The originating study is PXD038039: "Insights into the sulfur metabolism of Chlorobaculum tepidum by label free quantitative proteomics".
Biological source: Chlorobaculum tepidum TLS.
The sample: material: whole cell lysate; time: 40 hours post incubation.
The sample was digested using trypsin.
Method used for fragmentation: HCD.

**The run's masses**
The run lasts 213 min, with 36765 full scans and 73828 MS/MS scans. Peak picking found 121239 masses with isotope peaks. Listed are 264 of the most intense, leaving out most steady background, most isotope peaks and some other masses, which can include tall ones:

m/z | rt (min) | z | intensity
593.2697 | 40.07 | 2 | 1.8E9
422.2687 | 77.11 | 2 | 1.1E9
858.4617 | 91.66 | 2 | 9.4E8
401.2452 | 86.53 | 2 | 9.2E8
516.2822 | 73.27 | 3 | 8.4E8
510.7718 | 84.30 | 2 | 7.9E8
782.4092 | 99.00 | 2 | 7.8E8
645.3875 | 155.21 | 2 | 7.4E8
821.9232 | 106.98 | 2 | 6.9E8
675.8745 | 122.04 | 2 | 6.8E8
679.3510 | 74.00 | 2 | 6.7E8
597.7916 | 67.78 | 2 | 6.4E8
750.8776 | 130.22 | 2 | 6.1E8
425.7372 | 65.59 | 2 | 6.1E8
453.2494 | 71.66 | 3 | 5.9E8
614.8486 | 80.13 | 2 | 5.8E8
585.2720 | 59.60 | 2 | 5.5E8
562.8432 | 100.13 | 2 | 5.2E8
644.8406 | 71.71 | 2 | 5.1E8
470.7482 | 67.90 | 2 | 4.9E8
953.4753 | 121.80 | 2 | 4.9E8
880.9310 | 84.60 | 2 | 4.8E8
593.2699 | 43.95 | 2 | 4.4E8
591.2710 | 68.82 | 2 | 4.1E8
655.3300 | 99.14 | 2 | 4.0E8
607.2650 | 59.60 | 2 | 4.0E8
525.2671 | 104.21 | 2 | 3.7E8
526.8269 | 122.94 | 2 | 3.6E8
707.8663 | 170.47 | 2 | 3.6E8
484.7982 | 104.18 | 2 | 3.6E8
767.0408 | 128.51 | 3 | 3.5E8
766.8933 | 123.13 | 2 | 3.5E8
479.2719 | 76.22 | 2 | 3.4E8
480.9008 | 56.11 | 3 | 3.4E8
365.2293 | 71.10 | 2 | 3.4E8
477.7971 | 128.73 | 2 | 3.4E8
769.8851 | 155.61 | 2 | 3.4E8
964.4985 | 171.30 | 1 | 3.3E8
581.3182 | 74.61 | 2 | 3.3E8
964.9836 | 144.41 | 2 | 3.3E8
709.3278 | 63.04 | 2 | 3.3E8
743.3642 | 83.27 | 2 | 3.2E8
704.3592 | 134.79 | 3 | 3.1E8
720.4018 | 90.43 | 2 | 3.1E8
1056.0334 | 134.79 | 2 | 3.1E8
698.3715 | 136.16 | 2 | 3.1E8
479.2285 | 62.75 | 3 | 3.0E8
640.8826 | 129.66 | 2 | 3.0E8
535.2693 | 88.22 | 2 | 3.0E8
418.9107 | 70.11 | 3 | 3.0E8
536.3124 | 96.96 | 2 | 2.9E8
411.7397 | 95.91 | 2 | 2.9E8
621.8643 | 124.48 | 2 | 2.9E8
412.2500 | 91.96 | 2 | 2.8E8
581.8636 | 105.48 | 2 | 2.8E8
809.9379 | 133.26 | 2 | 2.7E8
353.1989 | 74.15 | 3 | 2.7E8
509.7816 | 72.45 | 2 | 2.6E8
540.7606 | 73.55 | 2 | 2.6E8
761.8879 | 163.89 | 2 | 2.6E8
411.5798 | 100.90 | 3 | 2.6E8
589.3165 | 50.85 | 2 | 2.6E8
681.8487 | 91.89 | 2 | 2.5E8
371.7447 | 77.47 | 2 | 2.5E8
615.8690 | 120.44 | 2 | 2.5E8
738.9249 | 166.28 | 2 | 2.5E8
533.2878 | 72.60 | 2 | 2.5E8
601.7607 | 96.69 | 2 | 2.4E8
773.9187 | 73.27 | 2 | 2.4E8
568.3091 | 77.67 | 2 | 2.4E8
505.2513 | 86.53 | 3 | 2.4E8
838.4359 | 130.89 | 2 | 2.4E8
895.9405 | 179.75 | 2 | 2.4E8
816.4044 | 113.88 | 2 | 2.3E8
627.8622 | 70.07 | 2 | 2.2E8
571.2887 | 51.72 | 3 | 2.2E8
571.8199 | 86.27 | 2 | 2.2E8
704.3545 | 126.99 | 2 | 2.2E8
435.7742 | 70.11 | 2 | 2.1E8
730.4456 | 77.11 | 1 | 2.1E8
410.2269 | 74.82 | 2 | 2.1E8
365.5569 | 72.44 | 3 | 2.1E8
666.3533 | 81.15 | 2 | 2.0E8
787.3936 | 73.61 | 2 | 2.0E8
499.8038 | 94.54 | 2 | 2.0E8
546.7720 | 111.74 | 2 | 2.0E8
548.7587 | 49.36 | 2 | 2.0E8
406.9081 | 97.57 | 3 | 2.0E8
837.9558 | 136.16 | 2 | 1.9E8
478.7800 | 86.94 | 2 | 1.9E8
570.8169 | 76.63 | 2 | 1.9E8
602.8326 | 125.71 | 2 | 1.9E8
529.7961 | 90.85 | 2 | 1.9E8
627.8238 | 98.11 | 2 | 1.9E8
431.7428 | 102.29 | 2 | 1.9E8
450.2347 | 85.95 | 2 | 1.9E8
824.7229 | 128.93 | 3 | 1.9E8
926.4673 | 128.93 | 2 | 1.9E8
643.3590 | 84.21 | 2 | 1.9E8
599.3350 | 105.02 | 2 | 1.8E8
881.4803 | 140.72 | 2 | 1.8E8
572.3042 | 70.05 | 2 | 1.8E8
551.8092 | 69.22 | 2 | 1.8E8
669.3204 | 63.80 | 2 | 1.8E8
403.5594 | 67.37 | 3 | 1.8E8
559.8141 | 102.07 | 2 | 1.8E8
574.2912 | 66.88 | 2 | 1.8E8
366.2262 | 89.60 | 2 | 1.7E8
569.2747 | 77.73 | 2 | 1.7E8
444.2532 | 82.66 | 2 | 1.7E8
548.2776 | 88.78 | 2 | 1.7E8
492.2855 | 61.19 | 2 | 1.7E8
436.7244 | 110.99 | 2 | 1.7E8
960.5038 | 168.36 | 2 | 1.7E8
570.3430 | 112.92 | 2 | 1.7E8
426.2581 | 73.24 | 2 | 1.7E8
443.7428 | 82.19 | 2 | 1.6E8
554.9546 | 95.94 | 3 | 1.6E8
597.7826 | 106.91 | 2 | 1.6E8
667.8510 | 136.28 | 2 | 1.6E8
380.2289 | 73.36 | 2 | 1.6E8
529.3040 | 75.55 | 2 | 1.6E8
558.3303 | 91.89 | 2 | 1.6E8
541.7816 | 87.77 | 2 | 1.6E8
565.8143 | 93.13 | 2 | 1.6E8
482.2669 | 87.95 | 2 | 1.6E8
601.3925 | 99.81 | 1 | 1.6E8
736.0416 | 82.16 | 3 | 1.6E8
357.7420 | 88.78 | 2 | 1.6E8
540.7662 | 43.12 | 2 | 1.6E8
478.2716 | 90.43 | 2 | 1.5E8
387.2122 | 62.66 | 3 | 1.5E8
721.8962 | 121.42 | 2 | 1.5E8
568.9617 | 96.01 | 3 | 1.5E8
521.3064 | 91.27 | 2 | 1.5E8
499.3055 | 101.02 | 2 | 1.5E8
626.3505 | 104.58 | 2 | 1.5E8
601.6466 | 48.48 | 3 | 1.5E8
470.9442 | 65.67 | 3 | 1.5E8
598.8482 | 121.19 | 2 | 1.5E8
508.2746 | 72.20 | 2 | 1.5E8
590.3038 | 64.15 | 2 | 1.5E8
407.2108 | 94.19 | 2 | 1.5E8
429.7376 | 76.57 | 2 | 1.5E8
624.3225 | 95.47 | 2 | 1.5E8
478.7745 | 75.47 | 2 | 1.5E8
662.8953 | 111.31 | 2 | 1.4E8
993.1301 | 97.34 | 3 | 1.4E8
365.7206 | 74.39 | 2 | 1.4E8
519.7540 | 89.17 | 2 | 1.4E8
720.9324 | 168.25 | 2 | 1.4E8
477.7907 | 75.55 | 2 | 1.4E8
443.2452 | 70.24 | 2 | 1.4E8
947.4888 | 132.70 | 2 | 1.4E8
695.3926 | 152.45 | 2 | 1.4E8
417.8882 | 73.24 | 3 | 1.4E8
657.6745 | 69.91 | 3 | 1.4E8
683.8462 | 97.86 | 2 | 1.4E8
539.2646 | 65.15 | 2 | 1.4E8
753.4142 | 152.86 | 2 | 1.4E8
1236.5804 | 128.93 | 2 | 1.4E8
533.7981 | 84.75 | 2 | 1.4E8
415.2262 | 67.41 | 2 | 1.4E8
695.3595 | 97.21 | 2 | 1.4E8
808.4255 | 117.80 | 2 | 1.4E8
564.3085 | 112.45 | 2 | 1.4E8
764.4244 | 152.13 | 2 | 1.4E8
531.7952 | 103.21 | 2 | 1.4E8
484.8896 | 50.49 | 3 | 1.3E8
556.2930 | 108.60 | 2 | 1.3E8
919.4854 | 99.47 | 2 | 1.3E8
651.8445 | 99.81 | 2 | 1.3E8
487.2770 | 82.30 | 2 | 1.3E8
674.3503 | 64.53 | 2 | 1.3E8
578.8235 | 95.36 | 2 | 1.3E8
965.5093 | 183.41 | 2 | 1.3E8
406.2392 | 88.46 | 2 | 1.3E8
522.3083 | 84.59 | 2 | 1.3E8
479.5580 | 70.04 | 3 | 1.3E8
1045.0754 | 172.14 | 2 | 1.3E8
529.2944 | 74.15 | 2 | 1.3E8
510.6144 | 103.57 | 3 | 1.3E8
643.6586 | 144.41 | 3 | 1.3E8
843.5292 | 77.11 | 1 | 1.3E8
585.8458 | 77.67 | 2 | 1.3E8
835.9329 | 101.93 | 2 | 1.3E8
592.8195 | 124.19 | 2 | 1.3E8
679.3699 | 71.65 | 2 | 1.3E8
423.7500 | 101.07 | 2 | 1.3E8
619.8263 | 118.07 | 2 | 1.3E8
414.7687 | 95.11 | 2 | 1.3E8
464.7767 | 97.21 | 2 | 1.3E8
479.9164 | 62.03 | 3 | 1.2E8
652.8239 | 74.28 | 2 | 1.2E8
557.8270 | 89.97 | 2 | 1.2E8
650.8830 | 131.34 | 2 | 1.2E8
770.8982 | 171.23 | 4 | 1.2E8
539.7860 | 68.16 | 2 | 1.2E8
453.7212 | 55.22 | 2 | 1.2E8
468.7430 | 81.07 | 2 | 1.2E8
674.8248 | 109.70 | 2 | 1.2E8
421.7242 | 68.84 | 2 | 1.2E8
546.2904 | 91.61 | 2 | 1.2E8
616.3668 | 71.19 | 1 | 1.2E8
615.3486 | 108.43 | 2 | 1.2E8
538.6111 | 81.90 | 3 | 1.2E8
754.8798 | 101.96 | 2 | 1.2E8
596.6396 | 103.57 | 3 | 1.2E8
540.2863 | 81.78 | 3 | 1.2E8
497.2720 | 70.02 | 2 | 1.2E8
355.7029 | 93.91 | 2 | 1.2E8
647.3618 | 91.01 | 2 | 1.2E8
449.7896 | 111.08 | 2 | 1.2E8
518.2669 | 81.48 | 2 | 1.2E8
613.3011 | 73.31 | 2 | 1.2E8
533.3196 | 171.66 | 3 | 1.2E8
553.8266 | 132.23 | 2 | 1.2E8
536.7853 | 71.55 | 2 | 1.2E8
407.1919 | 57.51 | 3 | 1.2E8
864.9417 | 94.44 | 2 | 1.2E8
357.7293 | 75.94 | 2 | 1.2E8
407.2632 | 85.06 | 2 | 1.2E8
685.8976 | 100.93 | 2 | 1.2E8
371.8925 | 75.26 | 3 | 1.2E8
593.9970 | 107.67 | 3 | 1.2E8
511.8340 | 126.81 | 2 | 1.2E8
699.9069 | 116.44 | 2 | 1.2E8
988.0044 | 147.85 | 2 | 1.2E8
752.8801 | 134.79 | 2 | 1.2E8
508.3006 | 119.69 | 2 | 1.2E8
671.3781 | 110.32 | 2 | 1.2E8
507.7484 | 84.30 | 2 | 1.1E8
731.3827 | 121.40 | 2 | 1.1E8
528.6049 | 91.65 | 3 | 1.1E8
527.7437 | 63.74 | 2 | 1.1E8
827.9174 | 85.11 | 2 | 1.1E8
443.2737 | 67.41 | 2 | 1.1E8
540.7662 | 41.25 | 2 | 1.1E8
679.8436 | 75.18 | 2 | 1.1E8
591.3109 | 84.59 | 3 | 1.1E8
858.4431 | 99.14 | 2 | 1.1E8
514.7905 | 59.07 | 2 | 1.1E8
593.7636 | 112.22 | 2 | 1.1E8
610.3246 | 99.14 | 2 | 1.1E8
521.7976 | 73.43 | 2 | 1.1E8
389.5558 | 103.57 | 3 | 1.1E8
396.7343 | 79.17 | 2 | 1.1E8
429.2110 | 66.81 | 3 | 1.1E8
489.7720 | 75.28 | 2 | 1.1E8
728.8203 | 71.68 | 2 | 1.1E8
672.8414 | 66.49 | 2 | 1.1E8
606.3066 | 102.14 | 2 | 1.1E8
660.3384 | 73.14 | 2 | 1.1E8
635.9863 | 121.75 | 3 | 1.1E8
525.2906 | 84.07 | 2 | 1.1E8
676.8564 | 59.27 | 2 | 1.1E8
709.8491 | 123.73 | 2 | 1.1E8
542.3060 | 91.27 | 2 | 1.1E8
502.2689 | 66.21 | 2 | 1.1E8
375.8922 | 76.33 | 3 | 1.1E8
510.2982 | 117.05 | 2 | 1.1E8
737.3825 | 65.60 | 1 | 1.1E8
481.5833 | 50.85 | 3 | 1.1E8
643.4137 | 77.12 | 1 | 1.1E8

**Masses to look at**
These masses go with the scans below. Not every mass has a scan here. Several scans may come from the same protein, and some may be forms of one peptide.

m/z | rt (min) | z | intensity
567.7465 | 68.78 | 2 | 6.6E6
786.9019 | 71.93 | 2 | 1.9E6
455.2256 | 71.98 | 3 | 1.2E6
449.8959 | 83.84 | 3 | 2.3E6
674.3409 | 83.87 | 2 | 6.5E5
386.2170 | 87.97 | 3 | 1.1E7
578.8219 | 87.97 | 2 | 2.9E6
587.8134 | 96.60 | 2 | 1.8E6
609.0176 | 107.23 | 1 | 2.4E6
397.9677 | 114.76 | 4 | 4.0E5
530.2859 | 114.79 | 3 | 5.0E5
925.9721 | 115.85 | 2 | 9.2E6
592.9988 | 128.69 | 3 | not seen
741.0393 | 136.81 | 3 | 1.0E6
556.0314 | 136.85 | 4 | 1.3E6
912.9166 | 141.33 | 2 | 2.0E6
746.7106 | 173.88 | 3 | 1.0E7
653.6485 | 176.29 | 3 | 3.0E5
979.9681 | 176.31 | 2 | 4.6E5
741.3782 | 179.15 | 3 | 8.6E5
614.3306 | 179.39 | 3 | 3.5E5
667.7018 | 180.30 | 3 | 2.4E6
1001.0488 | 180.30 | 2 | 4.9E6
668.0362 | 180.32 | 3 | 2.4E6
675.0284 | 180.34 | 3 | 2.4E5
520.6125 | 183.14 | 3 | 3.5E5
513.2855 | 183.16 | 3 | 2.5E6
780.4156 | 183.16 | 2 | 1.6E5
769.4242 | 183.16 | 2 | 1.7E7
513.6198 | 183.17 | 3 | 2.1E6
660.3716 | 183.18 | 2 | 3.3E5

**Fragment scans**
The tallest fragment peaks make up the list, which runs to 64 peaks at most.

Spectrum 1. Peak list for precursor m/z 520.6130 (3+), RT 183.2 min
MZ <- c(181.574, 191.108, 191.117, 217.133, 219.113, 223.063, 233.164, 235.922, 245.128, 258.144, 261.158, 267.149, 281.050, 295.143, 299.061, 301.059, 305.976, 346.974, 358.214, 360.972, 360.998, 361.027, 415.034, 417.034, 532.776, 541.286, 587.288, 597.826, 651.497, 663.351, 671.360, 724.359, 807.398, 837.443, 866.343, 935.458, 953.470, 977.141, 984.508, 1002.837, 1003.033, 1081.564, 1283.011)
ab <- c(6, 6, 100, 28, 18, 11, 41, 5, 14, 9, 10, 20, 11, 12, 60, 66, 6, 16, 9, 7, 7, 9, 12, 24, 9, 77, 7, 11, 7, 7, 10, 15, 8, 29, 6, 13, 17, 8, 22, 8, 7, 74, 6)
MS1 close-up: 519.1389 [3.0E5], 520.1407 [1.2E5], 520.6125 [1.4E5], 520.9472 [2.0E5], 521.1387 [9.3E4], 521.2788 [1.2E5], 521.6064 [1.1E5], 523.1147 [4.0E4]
Interpretation: AFFLPFIQDALQK and a sodium ion in place of a proton (+21.982 Da), position not fixed by the fragments
Assignment confidence: strong
From: Arginine--tRNA ligase (argS, Q8KGF3)
Identified fragments: {"a2": 191.117, "internal PF-CO": 217.133, "b2": 219.113, "internal FL-CO": 233.164, "internal PF": 245.128, "y2-NH3": 258.144, "internal FL": 261.158, "internal FF-CO": 267.149, "internal FF": 295.143, "internal FLP": 358.214, "y9-NH3++": 532.776, "y9++": 541.286, "y10++": 597.826, "y11++": 671.360, "y6": 724.359, "y7": 837.443, "y8": 984.508, "y9": 1081.564}

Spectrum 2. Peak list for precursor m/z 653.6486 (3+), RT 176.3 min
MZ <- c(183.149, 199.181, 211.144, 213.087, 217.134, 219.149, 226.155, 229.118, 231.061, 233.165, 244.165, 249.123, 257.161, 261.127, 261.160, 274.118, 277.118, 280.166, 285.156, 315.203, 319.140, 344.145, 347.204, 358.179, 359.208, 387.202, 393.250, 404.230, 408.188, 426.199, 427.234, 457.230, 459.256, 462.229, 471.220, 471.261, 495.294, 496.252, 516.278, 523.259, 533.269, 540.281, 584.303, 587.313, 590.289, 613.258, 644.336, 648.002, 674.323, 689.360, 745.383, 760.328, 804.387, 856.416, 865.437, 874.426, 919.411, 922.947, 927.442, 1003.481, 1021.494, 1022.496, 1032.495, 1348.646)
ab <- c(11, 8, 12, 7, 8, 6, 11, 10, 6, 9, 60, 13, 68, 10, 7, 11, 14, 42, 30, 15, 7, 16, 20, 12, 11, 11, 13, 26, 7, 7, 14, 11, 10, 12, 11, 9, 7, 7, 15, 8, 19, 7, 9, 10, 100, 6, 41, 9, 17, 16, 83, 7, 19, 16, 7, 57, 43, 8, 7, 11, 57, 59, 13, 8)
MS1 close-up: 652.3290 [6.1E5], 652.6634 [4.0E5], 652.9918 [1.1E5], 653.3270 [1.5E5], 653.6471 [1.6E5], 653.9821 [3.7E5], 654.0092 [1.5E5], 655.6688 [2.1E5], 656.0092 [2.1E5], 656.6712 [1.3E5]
Interpretation: GNADLLDDLIDDVGADATR
Assignment confidence: very strong
From: Arginine--tRNA ligase (argS, Q8KGF3)
Identified fragments: {"internal LDD": 344.145, "y3": 347.204, "internal DLLD": 457.230, "y4": 462.229, "b5": 471.220, "y5": 533.269, "b6": 584.303, "y6": 590.289, "y7": 689.360, "y8": 804.387, "y9": 919.411, "b9": 927.442, "y10": 1032.495}

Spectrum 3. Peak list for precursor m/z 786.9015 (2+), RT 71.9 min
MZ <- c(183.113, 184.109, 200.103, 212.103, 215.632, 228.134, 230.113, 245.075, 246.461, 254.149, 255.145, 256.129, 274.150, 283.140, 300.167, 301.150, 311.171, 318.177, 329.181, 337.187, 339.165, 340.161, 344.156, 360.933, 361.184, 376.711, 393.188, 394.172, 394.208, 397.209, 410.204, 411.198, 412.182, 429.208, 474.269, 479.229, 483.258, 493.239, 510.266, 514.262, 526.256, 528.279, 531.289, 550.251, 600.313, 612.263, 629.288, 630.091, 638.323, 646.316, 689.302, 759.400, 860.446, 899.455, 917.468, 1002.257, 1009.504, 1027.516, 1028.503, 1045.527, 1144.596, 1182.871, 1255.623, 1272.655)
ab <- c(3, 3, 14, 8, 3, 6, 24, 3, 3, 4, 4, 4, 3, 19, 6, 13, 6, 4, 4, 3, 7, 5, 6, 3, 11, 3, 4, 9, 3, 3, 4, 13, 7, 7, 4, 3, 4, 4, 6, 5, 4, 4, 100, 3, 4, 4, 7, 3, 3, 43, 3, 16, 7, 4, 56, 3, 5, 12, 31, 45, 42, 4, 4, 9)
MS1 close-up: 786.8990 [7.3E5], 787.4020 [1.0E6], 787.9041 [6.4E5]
Interpretation: GKDSHLNFDVELAK
Assignment confidence: weak
From: Arginine--tRNA ligase (argS, Q8KGF3), if the peptide is right
Identified fragments: {"b3-H2O": 283.140, "b3": 301.150, "b6": 638.323, "b8": 899.455, "y8-H2O": 917.468, "y11-NH3": 1255.623, "y11": 1272.655}

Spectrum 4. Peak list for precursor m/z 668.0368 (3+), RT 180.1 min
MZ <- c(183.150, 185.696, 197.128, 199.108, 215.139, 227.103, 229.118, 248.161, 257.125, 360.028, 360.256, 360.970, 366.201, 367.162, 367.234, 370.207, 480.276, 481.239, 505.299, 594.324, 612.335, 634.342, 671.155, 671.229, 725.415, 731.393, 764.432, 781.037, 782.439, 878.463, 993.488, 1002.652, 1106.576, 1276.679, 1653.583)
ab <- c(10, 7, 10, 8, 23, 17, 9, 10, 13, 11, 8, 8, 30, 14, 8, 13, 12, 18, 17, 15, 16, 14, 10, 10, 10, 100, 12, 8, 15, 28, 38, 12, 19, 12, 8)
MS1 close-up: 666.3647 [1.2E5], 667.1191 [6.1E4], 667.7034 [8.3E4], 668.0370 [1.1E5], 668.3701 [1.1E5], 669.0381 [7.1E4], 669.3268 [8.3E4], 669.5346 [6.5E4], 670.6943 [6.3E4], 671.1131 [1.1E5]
Interpretation: ELAGQLIGLLDFPEGTVTK picked at isotope +1
Assignment confidence: very strong
From: Arginine--tRNA ligase (argS, Q8KGF3)
Identified fragments: {"internal PE-CO": 199.108, "a2": 215.139, "internal PE": 227.103, "internal LD": 229.118, "y2": 248.161, "internal AGQ": 257.125, "y7++": 366.201, "internal LAGQ": 370.207, "b5-H2O": 481.239, "y5": 505.299, "b6-H2O": 594.324, "b6": 612.335, "y6": 634.342, "b7": 725.415, "y7": 731.393, "b8-H2O": 764.432, "b8": 782.439, "y8": 878.463, "y9": 993.488, "y10": 1106.576, "y12": 1276.679}

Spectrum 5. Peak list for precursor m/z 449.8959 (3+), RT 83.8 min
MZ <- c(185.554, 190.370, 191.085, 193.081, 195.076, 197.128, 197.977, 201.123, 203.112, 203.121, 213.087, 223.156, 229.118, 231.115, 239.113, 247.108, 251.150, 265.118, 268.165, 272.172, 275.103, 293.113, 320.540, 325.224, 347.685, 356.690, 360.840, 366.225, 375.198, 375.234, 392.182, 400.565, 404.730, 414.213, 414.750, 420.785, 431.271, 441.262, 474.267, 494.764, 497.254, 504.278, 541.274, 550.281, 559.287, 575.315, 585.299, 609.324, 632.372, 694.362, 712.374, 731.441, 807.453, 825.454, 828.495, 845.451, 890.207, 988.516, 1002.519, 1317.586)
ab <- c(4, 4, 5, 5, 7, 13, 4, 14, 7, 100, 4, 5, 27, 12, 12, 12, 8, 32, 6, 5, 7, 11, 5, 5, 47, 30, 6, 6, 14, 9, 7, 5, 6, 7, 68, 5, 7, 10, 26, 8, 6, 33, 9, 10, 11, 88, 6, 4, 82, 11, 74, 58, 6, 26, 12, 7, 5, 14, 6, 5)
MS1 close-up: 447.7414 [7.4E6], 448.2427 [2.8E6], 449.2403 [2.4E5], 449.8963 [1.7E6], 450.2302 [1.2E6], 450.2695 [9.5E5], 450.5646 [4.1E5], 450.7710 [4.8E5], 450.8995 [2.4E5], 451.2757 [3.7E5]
Interpretation: MVEYLHTVAER
Assignment confidence: very strong
From: Arginine--tRNA ligase (argS, Q8KGF3)
Identified fragments: {"internal TV": 201.123, "a2": 203.121, "internal LH-CO": 223.156, "internal VE": 229.118, "b2": 231.115, "internal HT": 239.113, "internal LH": 251.150, "internal EY-CO": 265.118, "internal EY-H2O": 275.103, "internal EY": 293.113, "y6-H2O++": 347.685, "y6++": 356.690, "y3": 375.198, "internal VEY": 392.182, "internal YLH": 414.213, "y4": 474.267, "y8++": 494.764, "y9-H2O++": 550.281, "y9++": 559.287, "y5": 575.315, "y6-H2O": 694.362, "y6": 712.374, "y7-H2O": 807.453, "y7": 825.454, "y8": 988.516}

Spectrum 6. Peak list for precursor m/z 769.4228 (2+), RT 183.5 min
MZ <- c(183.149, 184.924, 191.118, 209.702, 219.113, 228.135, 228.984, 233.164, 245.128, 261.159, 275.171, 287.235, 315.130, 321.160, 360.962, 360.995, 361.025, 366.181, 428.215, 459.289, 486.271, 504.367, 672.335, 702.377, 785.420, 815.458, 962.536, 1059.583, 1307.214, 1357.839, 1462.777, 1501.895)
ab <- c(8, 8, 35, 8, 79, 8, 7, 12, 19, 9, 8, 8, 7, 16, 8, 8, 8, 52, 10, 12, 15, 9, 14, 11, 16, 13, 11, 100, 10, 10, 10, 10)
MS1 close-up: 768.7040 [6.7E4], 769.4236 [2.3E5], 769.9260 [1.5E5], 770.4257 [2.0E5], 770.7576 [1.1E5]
Compared with scan 1, the neutral mass is about 21.99 Da lighter. Recurring here: that scan's b2. Moved by the same mass: scan 1's y6 to 702.377, y7 to 815.458, y8 to 962.536, y9 to 1059.583.
Interpretation: AFFLPFIQDALQK
Assignment confidence: very strong
From: Arginine--tRNA ligase (argS, Q8KGF3)
Identified fragments: {"a2": 191.118, "b2": 219.113, "internal FL-CO": 233.164, "internal PF": 245.128, "internal FL": 261.159, "y2": 275.171, "internal QDA": 315.130, "b3": 366.181, "internal IQDA": 428.215, "y4": 459.289, "internal PFIQ": 486.271, "internal PFIQDA": 672.335, "y6": 702.377, "y7": 815.458, "y8": 962.536, "y9": 1059.583}

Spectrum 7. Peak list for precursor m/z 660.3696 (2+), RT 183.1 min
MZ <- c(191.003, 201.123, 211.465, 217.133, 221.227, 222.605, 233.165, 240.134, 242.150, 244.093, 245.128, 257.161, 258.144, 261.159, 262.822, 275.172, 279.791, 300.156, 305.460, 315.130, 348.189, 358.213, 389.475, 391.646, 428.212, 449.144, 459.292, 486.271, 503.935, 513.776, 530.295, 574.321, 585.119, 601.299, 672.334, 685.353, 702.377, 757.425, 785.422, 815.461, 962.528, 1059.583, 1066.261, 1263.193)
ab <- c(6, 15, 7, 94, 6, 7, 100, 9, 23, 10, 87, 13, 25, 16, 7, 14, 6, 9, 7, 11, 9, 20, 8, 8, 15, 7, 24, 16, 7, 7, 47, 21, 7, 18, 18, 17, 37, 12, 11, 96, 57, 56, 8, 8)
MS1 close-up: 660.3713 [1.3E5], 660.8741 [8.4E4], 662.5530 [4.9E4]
Relative to scan 6, the neutral mass is about 218.11 Da lighter. The two peak together, so the shorter may have broken off the longer in the ion source. Shared peaks include scan 6's y2, y4, y6, y7, y8 and y9.
Interpretation: FLPFIQDALQK
Assignment confidence: very strong
From: Arginine--tRNA ligase (argS, Q8KGF3)
Identified fragments: {"internal PF-CO": 217.133, "a2": 233.165, "internal IQ": 242.150, "internal QD": 244.093, "internal PF": 245.128, "y2-H2O": 257.161, "y2-NH3": 258.144, "b2": 261.159, "y2": 275.172, "internal DAL": 300.156, "internal QDA": 315.130, "b3": 358.213, "internal IQDA": 428.212, "y4": 459.292, "internal PFIQ": 486.271, "y9++": 530.295, "y5": 574.321, "internal PFIQD": 601.299, "internal PFIQDA": 672.334, "y6-NH3": 685.353, "y6": 702.377, "y7": 815.461, "y8": 962.528, "y9": 1059.583}

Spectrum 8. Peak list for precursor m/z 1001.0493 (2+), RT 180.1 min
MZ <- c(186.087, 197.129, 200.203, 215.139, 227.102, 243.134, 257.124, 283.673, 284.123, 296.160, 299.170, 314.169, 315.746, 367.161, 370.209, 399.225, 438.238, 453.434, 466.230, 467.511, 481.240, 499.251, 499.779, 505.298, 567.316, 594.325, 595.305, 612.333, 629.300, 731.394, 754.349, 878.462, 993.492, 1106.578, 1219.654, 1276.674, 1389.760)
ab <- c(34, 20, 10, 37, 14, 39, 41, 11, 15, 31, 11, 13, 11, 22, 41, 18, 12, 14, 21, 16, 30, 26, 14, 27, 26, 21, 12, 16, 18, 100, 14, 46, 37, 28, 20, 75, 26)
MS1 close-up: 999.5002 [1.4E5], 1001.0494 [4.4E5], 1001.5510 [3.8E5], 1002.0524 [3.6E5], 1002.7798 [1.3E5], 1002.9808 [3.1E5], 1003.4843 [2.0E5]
Interpretation: ELAGQLIGLLDFPEGTVTK
Assignment confidence: very strong
From: Arginine--tRNA ligase (argS, Q8KGF3)
Identified fragments: {"internal GQ": 186.087, "a2": 215.139, "internal PE": 227.102, "b2": 243.134, "internal AGQ": 257.124, "internal PEG": 284.123, "b3-H2O": 296.160, "internal GQL": 299.170, "b3": 314.169, "internal LAGQ": 370.209, "internal GLLD": 399.225, "b5-H2O": 481.240, "b5": 499.251, "y5": 505.298, "b6-H2O": 594.325, "b6-NH3": 595.305, "b6": 612.333, "y7": 731.394, "y8": 878.462, "y9": 993.492, "y10": 1106.578, "y11": 1219.654, "y12": 1276.674, "y13": 1389.760}

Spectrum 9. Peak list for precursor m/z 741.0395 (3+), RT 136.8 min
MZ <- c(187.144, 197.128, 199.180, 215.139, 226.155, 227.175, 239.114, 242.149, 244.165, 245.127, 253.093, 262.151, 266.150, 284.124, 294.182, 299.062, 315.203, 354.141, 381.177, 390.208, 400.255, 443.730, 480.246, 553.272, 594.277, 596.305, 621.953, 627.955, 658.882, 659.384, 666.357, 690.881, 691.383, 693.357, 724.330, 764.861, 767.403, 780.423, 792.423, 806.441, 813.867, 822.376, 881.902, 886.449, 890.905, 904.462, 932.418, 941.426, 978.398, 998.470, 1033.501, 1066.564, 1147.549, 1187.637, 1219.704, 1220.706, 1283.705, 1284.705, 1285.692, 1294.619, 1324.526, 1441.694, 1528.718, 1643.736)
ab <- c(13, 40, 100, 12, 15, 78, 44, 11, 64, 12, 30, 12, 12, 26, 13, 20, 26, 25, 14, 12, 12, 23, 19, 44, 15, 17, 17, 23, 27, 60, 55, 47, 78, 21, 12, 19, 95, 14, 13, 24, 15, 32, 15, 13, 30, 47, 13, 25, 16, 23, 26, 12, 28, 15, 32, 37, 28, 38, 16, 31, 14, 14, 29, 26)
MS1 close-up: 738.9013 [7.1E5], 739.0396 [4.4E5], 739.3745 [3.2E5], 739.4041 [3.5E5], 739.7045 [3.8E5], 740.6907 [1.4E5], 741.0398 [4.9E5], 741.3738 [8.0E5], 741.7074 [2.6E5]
Interpretation: LLITHDSFFNEHTLYQSR
Assignment confidence: very strong
From: Arginine--tRNA ligase (argS, Q8KGF3)
Identified fragments: {"internal IT-CO": 187.144, "internal IT-H2O": 197.128, "a2": 199.180, "internal IT": 215.139, "b2": 227.175, "internal TH": 239.114, "y2-NH3": 245.127, "internal HD": 253.093, "y2": 262.151, "internal THD": 354.141, "y3": 390.208, "y7-H2O++": 443.730, "y4": 553.272, "y15+++": 627.955, "y5": 666.357, "y12++": 764.861, "y6": 767.403, "b7": 780.423, "y13-NH3++": 813.867, "y13++": 822.376, "y14-H2O++": 881.902, "y7-H2O": 886.449, "y14++": 890.905, "y7": 904.462, "y15-H2O++": 932.418, "y15++": 941.426, "y8": 1033.501, "y9": 1147.549, "y10": 1294.619, "y11": 1441.694, "y12": 1528.718, "y13": 1643.736}

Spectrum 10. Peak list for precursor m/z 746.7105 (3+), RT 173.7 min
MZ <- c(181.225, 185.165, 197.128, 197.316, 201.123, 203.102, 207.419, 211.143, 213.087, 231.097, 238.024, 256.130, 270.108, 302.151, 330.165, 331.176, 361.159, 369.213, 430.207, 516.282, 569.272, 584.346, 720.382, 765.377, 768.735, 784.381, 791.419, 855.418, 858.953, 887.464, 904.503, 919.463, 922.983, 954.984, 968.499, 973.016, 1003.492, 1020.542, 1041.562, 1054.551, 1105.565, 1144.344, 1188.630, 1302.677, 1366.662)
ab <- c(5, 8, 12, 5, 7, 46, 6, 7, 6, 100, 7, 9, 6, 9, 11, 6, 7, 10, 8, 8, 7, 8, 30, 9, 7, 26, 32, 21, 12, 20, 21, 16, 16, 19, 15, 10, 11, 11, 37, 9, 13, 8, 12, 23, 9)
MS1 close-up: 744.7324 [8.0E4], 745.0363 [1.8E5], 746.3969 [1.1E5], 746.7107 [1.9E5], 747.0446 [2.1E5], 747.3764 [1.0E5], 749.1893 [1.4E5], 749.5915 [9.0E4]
Interpretation: TEVAGPGFINFHLAPAFFM[Oxidation]R
Assignment confidence: strong
From: Arginine--tRNA ligase (argS, Q8KGF3)
Identified fragments: {"a2": 203.102, "b2-H2O": 213.087, "b2": 231.097, "internal PGF": 302.151, "b3": 330.165, "y6-CH4SO": 720.382, "y6": 784.381, "y7-CH4SO": 791.419, "y7": 855.418, "y16-CH4SO++": 887.464, "y8-CH4SO": 904.503, "y16++": 919.463, "y17-CH4SO++": 922.983, "y17++": 954.984, "y8": 968.499, "y9-CH4SO": 1041.562, "y9": 1105.565, "y10-CH4SO": 1188.630, "y11-CH4SO": 1302.677, "y11": 1366.662}

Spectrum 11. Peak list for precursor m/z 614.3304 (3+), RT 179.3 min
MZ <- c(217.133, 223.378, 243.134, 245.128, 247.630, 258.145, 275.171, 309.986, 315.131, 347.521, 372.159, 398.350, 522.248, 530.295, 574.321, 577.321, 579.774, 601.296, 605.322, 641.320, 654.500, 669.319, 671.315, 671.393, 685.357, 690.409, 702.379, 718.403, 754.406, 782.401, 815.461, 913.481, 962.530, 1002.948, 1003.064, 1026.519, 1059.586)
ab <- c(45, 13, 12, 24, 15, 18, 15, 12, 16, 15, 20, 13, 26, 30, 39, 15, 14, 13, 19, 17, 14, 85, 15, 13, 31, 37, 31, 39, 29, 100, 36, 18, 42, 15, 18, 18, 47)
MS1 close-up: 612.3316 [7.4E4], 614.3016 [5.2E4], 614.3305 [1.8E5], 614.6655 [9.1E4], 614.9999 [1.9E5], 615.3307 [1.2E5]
Against scan 6, the neutral mass is about 303.14 Da heavier. Shared peaks include that scan's y2, y6, y7, y8 and y9. Shifted by that mass: that scan's b2 to 522.248 (b4 here), b3 to 669.319 (b5 here).
Interpretation: M[Oxidation]RAFFLPFIQDALQK
Assignment confidence: very strong
From: Arginine--tRNA ligase (argS, Q8KGF3)
Identified fragments: {"internal PF-CO": 217.133, "internal PF": 245.128, "y2-NH3": 258.145, "y2": 275.171, "internal QDA": 315.131, "b4": 522.248, "y9++": 530.295, "y5": 574.321, "internal PFIQD": 601.296, "b5-CH4SO": 605.322, "a5": 641.320, "b5": 669.319, "y6-NH3": 685.357, "y6": 702.379, "b6-CH4SO": 718.403, "a6": 754.406, "b6": 782.401, "y7": 815.461, "y8": 962.530, "b8": 1026.519, "y9": 1059.586}

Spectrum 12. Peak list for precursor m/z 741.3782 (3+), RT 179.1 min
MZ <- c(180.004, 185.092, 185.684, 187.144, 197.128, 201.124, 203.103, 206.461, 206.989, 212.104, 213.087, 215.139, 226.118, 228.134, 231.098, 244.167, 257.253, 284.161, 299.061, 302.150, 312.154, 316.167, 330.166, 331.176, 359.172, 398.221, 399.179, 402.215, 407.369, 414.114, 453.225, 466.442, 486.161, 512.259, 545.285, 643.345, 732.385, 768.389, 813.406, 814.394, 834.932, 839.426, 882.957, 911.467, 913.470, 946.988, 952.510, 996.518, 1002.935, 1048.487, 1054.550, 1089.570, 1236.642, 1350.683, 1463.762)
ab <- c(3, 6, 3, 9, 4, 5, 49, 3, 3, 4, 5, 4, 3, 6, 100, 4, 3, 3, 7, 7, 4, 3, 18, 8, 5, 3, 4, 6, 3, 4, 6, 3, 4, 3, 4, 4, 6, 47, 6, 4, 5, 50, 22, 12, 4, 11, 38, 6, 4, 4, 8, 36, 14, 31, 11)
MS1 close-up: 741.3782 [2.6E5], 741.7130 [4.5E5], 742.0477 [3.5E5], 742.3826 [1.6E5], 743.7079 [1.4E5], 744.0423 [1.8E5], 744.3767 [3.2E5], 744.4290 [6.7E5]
Compared with scan 10, the neutral mass is about 16.00 Da lighter. Shared peaks include scan 10's b2 and b3. Moved by the same mass: scan 10's y6 to 768.389, y7 to 839.426, y8 to 952.510, y9 to 1089.570, y11 to 1350.683.
Interpretation: TEVAGPGFINFHLAPAFFMR
Assignment confidence: very strong
From: Arginine--tRNA ligase (argS, Q8KGF3)
Identified fragments: {"a2": 203.103, "internal GPG": 212.104, "b2-H2O": 213.087, "internal AGP": 226.118, "internal IN": 228.134, "b2": 231.098, "internal PGF": 302.150, "b3-H2O": 312.154, "internal PAF": 316.167, "b3": 330.166, "internal GPGF": 359.172, "internal FHL": 398.221, "internal NFH": 399.179, "y3": 453.225, "internal INFH": 512.259, "y9++": 545.285, "y12++": 732.385, "y6": 768.389, "y7": 839.426, "y15++": 882.957, "y16++": 911.467, "y17++": 946.988, "y8": 952.510, "y18++": 996.518, "y9": 1089.570, "y10": 1236.642, "y11": 1350.683, "y12": 1463.762}

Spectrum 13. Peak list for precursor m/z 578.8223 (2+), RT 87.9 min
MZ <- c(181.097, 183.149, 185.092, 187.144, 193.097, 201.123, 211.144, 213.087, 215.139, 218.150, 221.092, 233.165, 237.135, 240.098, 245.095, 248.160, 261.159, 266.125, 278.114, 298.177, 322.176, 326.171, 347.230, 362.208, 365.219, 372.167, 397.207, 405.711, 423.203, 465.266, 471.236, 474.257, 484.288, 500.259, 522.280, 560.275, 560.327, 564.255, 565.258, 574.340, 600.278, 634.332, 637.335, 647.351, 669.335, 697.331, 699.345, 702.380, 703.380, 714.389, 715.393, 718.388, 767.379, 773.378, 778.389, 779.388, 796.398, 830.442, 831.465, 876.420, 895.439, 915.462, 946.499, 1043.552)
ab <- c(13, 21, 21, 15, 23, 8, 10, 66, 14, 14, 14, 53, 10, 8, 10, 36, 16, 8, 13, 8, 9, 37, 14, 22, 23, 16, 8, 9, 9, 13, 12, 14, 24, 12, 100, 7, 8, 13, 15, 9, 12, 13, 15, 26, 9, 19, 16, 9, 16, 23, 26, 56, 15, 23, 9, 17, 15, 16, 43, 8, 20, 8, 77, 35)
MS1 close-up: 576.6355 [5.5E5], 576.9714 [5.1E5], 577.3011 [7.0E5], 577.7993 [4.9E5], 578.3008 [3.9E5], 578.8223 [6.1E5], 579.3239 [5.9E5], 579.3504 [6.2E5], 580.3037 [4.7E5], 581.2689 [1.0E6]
Interpretation: LPDIAYHVTK
Assignment confidence: very strong
From: Arginine--tRNA ligase (argS, Q8KGF3)
Identified fragments: {"a2": 183.149, "b2": 211.144, "y2": 248.160, "a3": 298.177, "b3": 326.171, "y3": 347.230, "internal AYH": 372.167, "internal PDIA": 397.207, "b7++": 405.711, "internal AYHV": 471.236, "y4": 484.288, "y9++": 522.280, "internal PDIAY": 560.275, "y5": 647.351, "internal PDIAYH": 697.331, "y6": 718.388, "y7": 831.465, "y8": 946.499, "y9": 1043.552}

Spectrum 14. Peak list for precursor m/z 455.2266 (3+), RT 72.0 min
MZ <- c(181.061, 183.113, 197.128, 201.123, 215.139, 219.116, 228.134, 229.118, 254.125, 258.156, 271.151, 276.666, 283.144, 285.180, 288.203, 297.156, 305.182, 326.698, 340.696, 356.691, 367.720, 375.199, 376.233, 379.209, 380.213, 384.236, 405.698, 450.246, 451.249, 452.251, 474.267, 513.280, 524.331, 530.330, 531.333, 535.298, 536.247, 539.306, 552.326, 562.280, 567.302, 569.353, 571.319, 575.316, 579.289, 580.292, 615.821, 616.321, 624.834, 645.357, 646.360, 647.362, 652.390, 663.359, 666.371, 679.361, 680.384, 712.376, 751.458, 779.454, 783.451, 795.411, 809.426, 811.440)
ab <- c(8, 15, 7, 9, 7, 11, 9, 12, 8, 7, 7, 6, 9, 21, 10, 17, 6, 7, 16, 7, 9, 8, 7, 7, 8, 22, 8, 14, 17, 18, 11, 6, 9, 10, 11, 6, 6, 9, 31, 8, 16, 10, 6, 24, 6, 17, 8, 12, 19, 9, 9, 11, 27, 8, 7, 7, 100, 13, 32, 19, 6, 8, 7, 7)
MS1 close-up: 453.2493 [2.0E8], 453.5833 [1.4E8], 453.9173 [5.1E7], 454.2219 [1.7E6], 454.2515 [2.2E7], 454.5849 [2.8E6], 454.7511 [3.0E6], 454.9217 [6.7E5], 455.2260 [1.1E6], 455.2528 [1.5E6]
Relative to scan 5, this peptide measures about 15.99 Da heavier. Shared peaks include scan 5's y3, y4, y5, y6 and y6++.
Interpretation: M[Oxidation]VEYLHTVAER
Assignment confidence: strong
From: Arginine--tRNA ligase (argS, Q8KGF3)
Identified fragments: {"b2-CH4SO": 183.113, "a2": 219.116, "y6++": 356.691, "y3": 375.199, "y4": 474.267, "y5": 575.316, "y6": 712.376}

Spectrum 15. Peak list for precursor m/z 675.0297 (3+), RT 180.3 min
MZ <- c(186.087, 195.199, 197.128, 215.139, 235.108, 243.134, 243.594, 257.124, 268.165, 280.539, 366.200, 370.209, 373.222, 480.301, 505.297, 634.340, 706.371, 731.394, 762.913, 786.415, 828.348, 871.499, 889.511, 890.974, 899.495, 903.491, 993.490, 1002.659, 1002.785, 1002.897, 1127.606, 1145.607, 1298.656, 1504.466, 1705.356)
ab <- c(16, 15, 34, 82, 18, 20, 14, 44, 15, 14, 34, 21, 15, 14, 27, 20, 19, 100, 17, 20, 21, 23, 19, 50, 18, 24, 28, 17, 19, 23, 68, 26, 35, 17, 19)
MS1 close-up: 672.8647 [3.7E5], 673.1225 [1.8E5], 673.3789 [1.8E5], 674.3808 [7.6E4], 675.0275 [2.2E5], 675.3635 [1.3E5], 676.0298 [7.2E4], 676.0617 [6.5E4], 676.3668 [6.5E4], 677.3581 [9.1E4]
Interpretation: ELAGQLIGLLDFPEGTVTK with a sodium ion in place of a proton (+21.982 Da); the site is not settled
Assignment confidence: weak
From: Arginine--tRNA ligase (argS, Q8KGF3), if the peptide is right
Identified fragments: {"internal GQ": 186.087, "a2": 215.139, "b2": 243.134, "internal AGQ": 257.124, "y7++": 366.200, "internal LAGQ": 370.209, "y5": 505.297, "y6": 634.340, "y13++": 706.371, "y7": 731.394, "y14++": 762.913, "y17++": 890.974, "b11-H2O": 1127.606, "b11": 1145.607, "y12": 1298.656}

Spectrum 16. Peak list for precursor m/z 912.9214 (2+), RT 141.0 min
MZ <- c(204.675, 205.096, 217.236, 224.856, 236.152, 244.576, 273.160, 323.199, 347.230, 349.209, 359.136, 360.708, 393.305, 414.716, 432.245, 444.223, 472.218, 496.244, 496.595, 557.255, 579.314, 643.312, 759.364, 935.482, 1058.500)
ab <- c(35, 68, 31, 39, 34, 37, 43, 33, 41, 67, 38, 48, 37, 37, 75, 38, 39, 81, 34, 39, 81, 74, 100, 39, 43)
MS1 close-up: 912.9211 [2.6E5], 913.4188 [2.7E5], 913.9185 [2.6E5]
Interpretation: GFIGNYDGATWFM[Oxidation]TTK
Assignment confidence: strong
From: Arginine--tRNA ligase (argS, Q8KGF3)
Identified fragments: {"b2": 205.096, "y3": 349.209, "y4-CH4SO": 432.245, "b5-NH3": 472.218, "y4": 496.244, "y5-CH4SO": 579.314, "y5": 643.312, "y9": 1058.500}

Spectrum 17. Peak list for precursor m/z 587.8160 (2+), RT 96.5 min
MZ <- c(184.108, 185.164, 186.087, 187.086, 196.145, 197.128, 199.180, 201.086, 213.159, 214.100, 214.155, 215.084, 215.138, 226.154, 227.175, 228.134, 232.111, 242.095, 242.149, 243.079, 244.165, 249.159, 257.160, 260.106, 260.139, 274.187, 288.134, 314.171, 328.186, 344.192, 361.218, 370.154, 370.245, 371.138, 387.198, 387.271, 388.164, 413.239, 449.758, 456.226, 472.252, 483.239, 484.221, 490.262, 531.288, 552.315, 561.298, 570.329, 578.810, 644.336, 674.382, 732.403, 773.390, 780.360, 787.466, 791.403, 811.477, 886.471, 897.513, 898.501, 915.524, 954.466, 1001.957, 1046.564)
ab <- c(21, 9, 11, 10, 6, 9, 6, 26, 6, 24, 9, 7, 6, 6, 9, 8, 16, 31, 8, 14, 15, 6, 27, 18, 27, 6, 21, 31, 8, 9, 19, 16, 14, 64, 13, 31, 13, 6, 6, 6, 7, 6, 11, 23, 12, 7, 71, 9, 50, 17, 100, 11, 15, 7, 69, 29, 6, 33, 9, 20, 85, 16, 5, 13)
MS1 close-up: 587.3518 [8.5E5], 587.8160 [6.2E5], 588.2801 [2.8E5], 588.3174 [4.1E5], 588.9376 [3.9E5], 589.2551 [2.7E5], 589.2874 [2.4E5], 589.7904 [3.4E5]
Interpretation: QMQILAESVR
Assignment confidence: very strong
From: Arginine--tRNA ligase (argS, Q8KGF3)
Identified fragments: {"internal IL-CO": 199.180, "internal AE": 201.086, "internal QI-CO": 214.155, "internal IL": 227.175, "a2": 232.111, "b2-H2O": 242.095, "internal QI": 242.149, "b2-NH3": 243.079, "y2-NH3": 257.160, "b2": 260.106, "y2": 274.187, "internal LAE": 314.171, "y3-NH3": 344.192, "y3": 361.218, "b3-H2O": 370.154, "b3-NH3": 371.138, "b3": 388.164, "y4-H2O": 472.252, "b4-H2O": 483.239, "b4-NH3": 484.221, "y4": 490.262, "y5": 561.298, "precursor-H2O++": 578.810, "y6": 674.382, "y7": 787.466, "y8-H2O": 897.513, "y8-NH3": 898.501, "y8": 915.524, "y9": 1046.564}

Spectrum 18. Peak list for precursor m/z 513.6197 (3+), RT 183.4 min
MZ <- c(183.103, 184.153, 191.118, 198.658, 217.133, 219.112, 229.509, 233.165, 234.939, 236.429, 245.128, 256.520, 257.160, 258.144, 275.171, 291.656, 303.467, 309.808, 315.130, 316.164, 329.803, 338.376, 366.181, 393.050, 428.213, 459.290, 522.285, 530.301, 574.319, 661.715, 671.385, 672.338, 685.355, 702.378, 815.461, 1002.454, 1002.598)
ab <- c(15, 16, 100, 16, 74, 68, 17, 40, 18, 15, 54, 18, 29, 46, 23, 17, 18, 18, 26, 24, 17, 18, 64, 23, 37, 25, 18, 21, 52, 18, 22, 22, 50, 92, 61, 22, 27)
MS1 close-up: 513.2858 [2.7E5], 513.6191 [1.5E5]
Interpretation: AFFLPFIQDALQK picked at isotope +1
Assignment confidence: very strong
From: Arginine--tRNA ligase (argS, Q8KGF3)
Identified fragments: {"a2": 191.118, "internal PF-CO": 217.133, "b2": 219.112, "internal PF": 245.128, "y2-H2O": 257.160, "y2-NH3": 258.144, "y2": 275.171, "internal QDA": 315.130, "b3": 366.181, "internal IQDA": 428.213, "y4": 459.290, "y5": 574.319, "internal PFIQDA": 672.338, "y6-NH3": 685.355, "y6": 702.378, "y7": 815.461}

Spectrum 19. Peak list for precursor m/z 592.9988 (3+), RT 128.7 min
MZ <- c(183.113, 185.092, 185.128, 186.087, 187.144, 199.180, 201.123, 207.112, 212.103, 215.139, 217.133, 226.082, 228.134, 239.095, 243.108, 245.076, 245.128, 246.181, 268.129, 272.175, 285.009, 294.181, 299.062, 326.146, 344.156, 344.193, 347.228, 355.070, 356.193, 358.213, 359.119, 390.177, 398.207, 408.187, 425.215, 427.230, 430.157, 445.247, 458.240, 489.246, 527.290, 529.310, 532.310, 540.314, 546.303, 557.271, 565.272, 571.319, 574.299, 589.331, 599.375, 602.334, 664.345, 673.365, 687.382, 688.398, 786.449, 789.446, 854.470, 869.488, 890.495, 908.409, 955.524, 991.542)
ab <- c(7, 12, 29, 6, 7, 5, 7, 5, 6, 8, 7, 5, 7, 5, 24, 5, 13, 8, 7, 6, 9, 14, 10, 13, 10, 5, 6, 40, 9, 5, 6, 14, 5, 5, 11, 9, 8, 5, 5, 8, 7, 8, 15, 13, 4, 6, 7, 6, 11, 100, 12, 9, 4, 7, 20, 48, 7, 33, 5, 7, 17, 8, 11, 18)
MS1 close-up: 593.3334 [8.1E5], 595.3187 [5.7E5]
Interpretation: IAINQFVTTTVGGQTVK
Assignment confidence: very strong
From: Arginine--tRNA ligase (argS, Q8KGF3)
Identified fragments: {"internal VT-H2O": 183.113, "b2": 185.128, "internal GQ": 186.087, "internal VT": 201.123, "internal IN": 228.134, "internal NQ": 243.108, "y2": 246.181, "internal GGQT": 344.156, "y3": 347.228, "internal INQ": 356.193, "internal NQF": 390.177, "internal AINQ": 427.230, "internal NQFV": 489.246, "y5": 532.310, "b5": 540.314, "y6-H2O": 571.319, "y6": 589.331, "b6": 687.382, "y7": 688.398, "b7": 786.449, "y8": 789.446, "b8-H2O": 869.488, "y9": 890.495, "y10": 991.542}

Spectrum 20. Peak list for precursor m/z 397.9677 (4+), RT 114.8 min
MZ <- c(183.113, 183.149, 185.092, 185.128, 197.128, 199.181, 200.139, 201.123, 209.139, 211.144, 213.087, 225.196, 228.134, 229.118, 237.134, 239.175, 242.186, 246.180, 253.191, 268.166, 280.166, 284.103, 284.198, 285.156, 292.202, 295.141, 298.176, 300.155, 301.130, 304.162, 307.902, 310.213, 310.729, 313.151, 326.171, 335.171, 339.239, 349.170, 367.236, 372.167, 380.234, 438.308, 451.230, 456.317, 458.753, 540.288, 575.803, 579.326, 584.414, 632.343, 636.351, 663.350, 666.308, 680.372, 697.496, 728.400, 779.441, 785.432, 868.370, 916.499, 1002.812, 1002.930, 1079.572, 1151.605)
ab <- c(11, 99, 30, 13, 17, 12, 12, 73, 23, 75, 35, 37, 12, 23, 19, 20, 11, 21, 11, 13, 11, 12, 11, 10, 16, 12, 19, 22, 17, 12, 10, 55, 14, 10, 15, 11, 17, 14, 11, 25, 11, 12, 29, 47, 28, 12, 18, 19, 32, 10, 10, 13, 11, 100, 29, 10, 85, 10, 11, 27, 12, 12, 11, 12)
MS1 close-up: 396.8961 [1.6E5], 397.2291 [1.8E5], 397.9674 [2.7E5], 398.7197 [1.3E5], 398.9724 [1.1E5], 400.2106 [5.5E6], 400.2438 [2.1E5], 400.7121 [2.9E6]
Against scan 13, the neutral mass is about 432.21 Da heavier. Shared peaks include scan 13's b2 and b3. Shifted by that mass: that scan's y2 to 680.372 (y5 here), y3 to 779.441 (y6 here), y4 to 916.499 (y7 here), y5 to 1079.572 (y8 here).
Interpretation: LPDIAYHVTKFER
Assignment confidence: very strong
From: Arginine--tRNA ligase (argS, Q8KGF3)
Identified fragments: {"a2": 183.149, "b2": 211.144, "a3": 298.176, "internal DIA": 300.155, "y2": 304.162, "b3": 326.171, "internal AYH": 372.167, "y3": 451.230, "y7++": 458.753, "y8++": 540.288, "y9++": 575.803, "y4": 579.326, "y10++": 632.343, "y5-NH3": 663.350, "y5": 680.372, "y6": 779.441, "y7": 916.499, "y8": 1079.572}

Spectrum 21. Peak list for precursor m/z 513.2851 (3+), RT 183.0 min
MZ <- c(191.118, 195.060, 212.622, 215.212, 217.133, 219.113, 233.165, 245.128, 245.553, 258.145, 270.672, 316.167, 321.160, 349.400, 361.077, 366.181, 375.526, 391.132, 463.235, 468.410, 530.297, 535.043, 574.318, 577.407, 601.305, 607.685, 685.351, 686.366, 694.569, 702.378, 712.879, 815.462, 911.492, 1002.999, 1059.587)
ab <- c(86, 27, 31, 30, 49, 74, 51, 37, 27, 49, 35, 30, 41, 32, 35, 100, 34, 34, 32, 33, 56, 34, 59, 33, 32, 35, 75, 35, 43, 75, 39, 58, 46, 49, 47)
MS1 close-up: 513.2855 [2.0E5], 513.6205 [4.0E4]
Same neutral mass as scan 6, at another charge. Shared peaks include scan 6's b2, b3, y6, y7 and y9.
Interpretation: AFFLPFIQDALQK
Assignment confidence: very strong
From: Arginine--tRNA ligase (argS, Q8KGF3)
Identified fragments: {"a2": 191.118, "internal PF-CO": 217.133, "b2": 219.113, "internal PF": 245.128, "y2-NH3": 258.145, "b3": 366.181, "y9++": 530.297, "y5": 574.318, "y6-NH3": 685.351, "y6": 702.378, "y7": 815.462, "y9": 1059.587}

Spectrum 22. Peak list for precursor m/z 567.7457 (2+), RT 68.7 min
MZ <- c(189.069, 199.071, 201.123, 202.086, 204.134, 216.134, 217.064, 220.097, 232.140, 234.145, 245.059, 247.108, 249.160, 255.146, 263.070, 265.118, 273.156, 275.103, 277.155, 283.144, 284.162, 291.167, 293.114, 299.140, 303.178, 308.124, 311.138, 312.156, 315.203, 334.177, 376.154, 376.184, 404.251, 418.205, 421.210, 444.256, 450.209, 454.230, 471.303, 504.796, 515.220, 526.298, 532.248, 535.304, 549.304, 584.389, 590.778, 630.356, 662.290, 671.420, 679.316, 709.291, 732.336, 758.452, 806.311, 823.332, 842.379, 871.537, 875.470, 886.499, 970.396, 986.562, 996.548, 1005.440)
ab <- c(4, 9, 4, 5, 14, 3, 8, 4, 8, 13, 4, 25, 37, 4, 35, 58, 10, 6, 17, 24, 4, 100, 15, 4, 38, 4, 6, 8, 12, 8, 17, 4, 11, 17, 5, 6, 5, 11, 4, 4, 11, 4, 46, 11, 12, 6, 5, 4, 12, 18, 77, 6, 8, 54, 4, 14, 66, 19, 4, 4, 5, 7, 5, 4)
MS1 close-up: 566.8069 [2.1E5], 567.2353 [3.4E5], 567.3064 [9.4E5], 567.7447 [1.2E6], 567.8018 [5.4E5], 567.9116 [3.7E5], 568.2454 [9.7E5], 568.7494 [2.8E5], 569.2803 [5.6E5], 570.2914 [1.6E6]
Interpretation: EYYFNDAGR
Assignment confidence: very strong
From: Arginine--tRNA ligase (argS, Q8KGF3)
Identified fragments: {"y2": 232.140, "a2": 265.118, "b2-H2O": 275.103, "b2": 293.114, "y3": 303.178, "y4": 418.205, "y5-NH3": 515.220, "y5": 532.248, "y6-NH3": 662.290, "y6": 679.316, "y7": 842.379, "y8": 1005.440}
Probably mixed in: M[Oxidation]DLSSLRPAK/2 at m/z 567.30, with b2 263.070, y3 315.203, b3 376.154, y4 471.303, y5 584.389, y6 671.420, y7 758.452, y8 871.537, y9 986.562

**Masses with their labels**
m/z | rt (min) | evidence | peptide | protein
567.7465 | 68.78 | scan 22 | EYYFNDAGR | argS
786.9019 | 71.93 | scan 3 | GKDSHLNFDVELAK (uncertain) | argS, if the peptide is right
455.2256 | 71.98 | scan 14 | M[Oxidation]VEYLHTVAER | argS
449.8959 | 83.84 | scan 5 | MVEYLHTVAER | argS
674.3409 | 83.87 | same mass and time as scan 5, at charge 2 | MVEYLHTVAER | argS
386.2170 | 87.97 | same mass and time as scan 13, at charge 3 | LPDIAYHVTK | argS
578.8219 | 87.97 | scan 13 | LPDIAYHVTK | argS
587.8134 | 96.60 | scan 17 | QMQILAESVR | argS
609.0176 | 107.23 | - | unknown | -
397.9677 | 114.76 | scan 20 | LPDIAYHVTKFER | argS
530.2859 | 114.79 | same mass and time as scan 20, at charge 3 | LPDIAYHVTKFER | argS
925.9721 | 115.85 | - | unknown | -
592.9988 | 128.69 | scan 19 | IAINQFVTTTVGGQTVK | argS
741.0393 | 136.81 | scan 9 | LLITHDSFFNEHTLYQSR | argS
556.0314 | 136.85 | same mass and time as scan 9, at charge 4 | LLITHDSFFNEHTLYQSR | argS
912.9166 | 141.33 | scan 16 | GFIGNYDGATWFM[Oxidation]TTK | argS
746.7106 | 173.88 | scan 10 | TEVAGPGFINFHLAPAFFM[Oxidation]R | argS
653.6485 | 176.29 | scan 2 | GNADLLDDLIDDVGADATR | argS
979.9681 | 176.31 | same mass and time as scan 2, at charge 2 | GNADLLDDLIDDVGADATR | argS
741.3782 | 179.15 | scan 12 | TEVAGPGFINFHLAPAFFMR | argS
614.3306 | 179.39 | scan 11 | M[Oxidation]RAFFLPFIQDALQK | argS
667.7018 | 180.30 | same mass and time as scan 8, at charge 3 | ELAGQLIGLLDFPEGTVTK | argS
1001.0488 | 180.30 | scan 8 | ELAGQLIGLLDFPEGTVTK | argS
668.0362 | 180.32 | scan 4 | ELAGQLIGLLDFPEGTVTK picked at isotope +1 | argS
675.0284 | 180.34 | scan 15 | ELAGQLIGLLDFPEGTVTK with a sodium ion in place of a proton (+21.982 Da); the site is not settled (only a guess) | argS, if the peptide is right
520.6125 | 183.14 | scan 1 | AFFLPFIQDALQK with a sodium ion in place of a proton (+21.982 Da) (unlocalised) | argS
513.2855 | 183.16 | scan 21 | AFFLPFIQDALQK | argS
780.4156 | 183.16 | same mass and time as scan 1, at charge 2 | AFFLPFIQDALQK, carrying a sodium ion in place of a proton (+21.982 Da) at an undetermined site | argS
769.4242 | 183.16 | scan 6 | AFFLPFIQDALQK | argS
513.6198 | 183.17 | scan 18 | AFFLPFIQDALQK picked at isotope +1 | argS
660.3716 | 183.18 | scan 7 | FLPFIQDALQK | argS

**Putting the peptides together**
- Scans 1, 2, 4, 5, 6, 7, 8, 9, 10, 11, 12, 13, 14, 16, 17, 18, 19, 20, 21 and 22: 14 peptides of Arginine--tRNA ligase (argS, Q8KGF3). These scans cover residues 1-15, 55-93, 157-175, 241-258, 276-291, 311-323, 359-375, 381-399 and 494-504 of its 551 residues. Scans 3 and 15 may belong here too.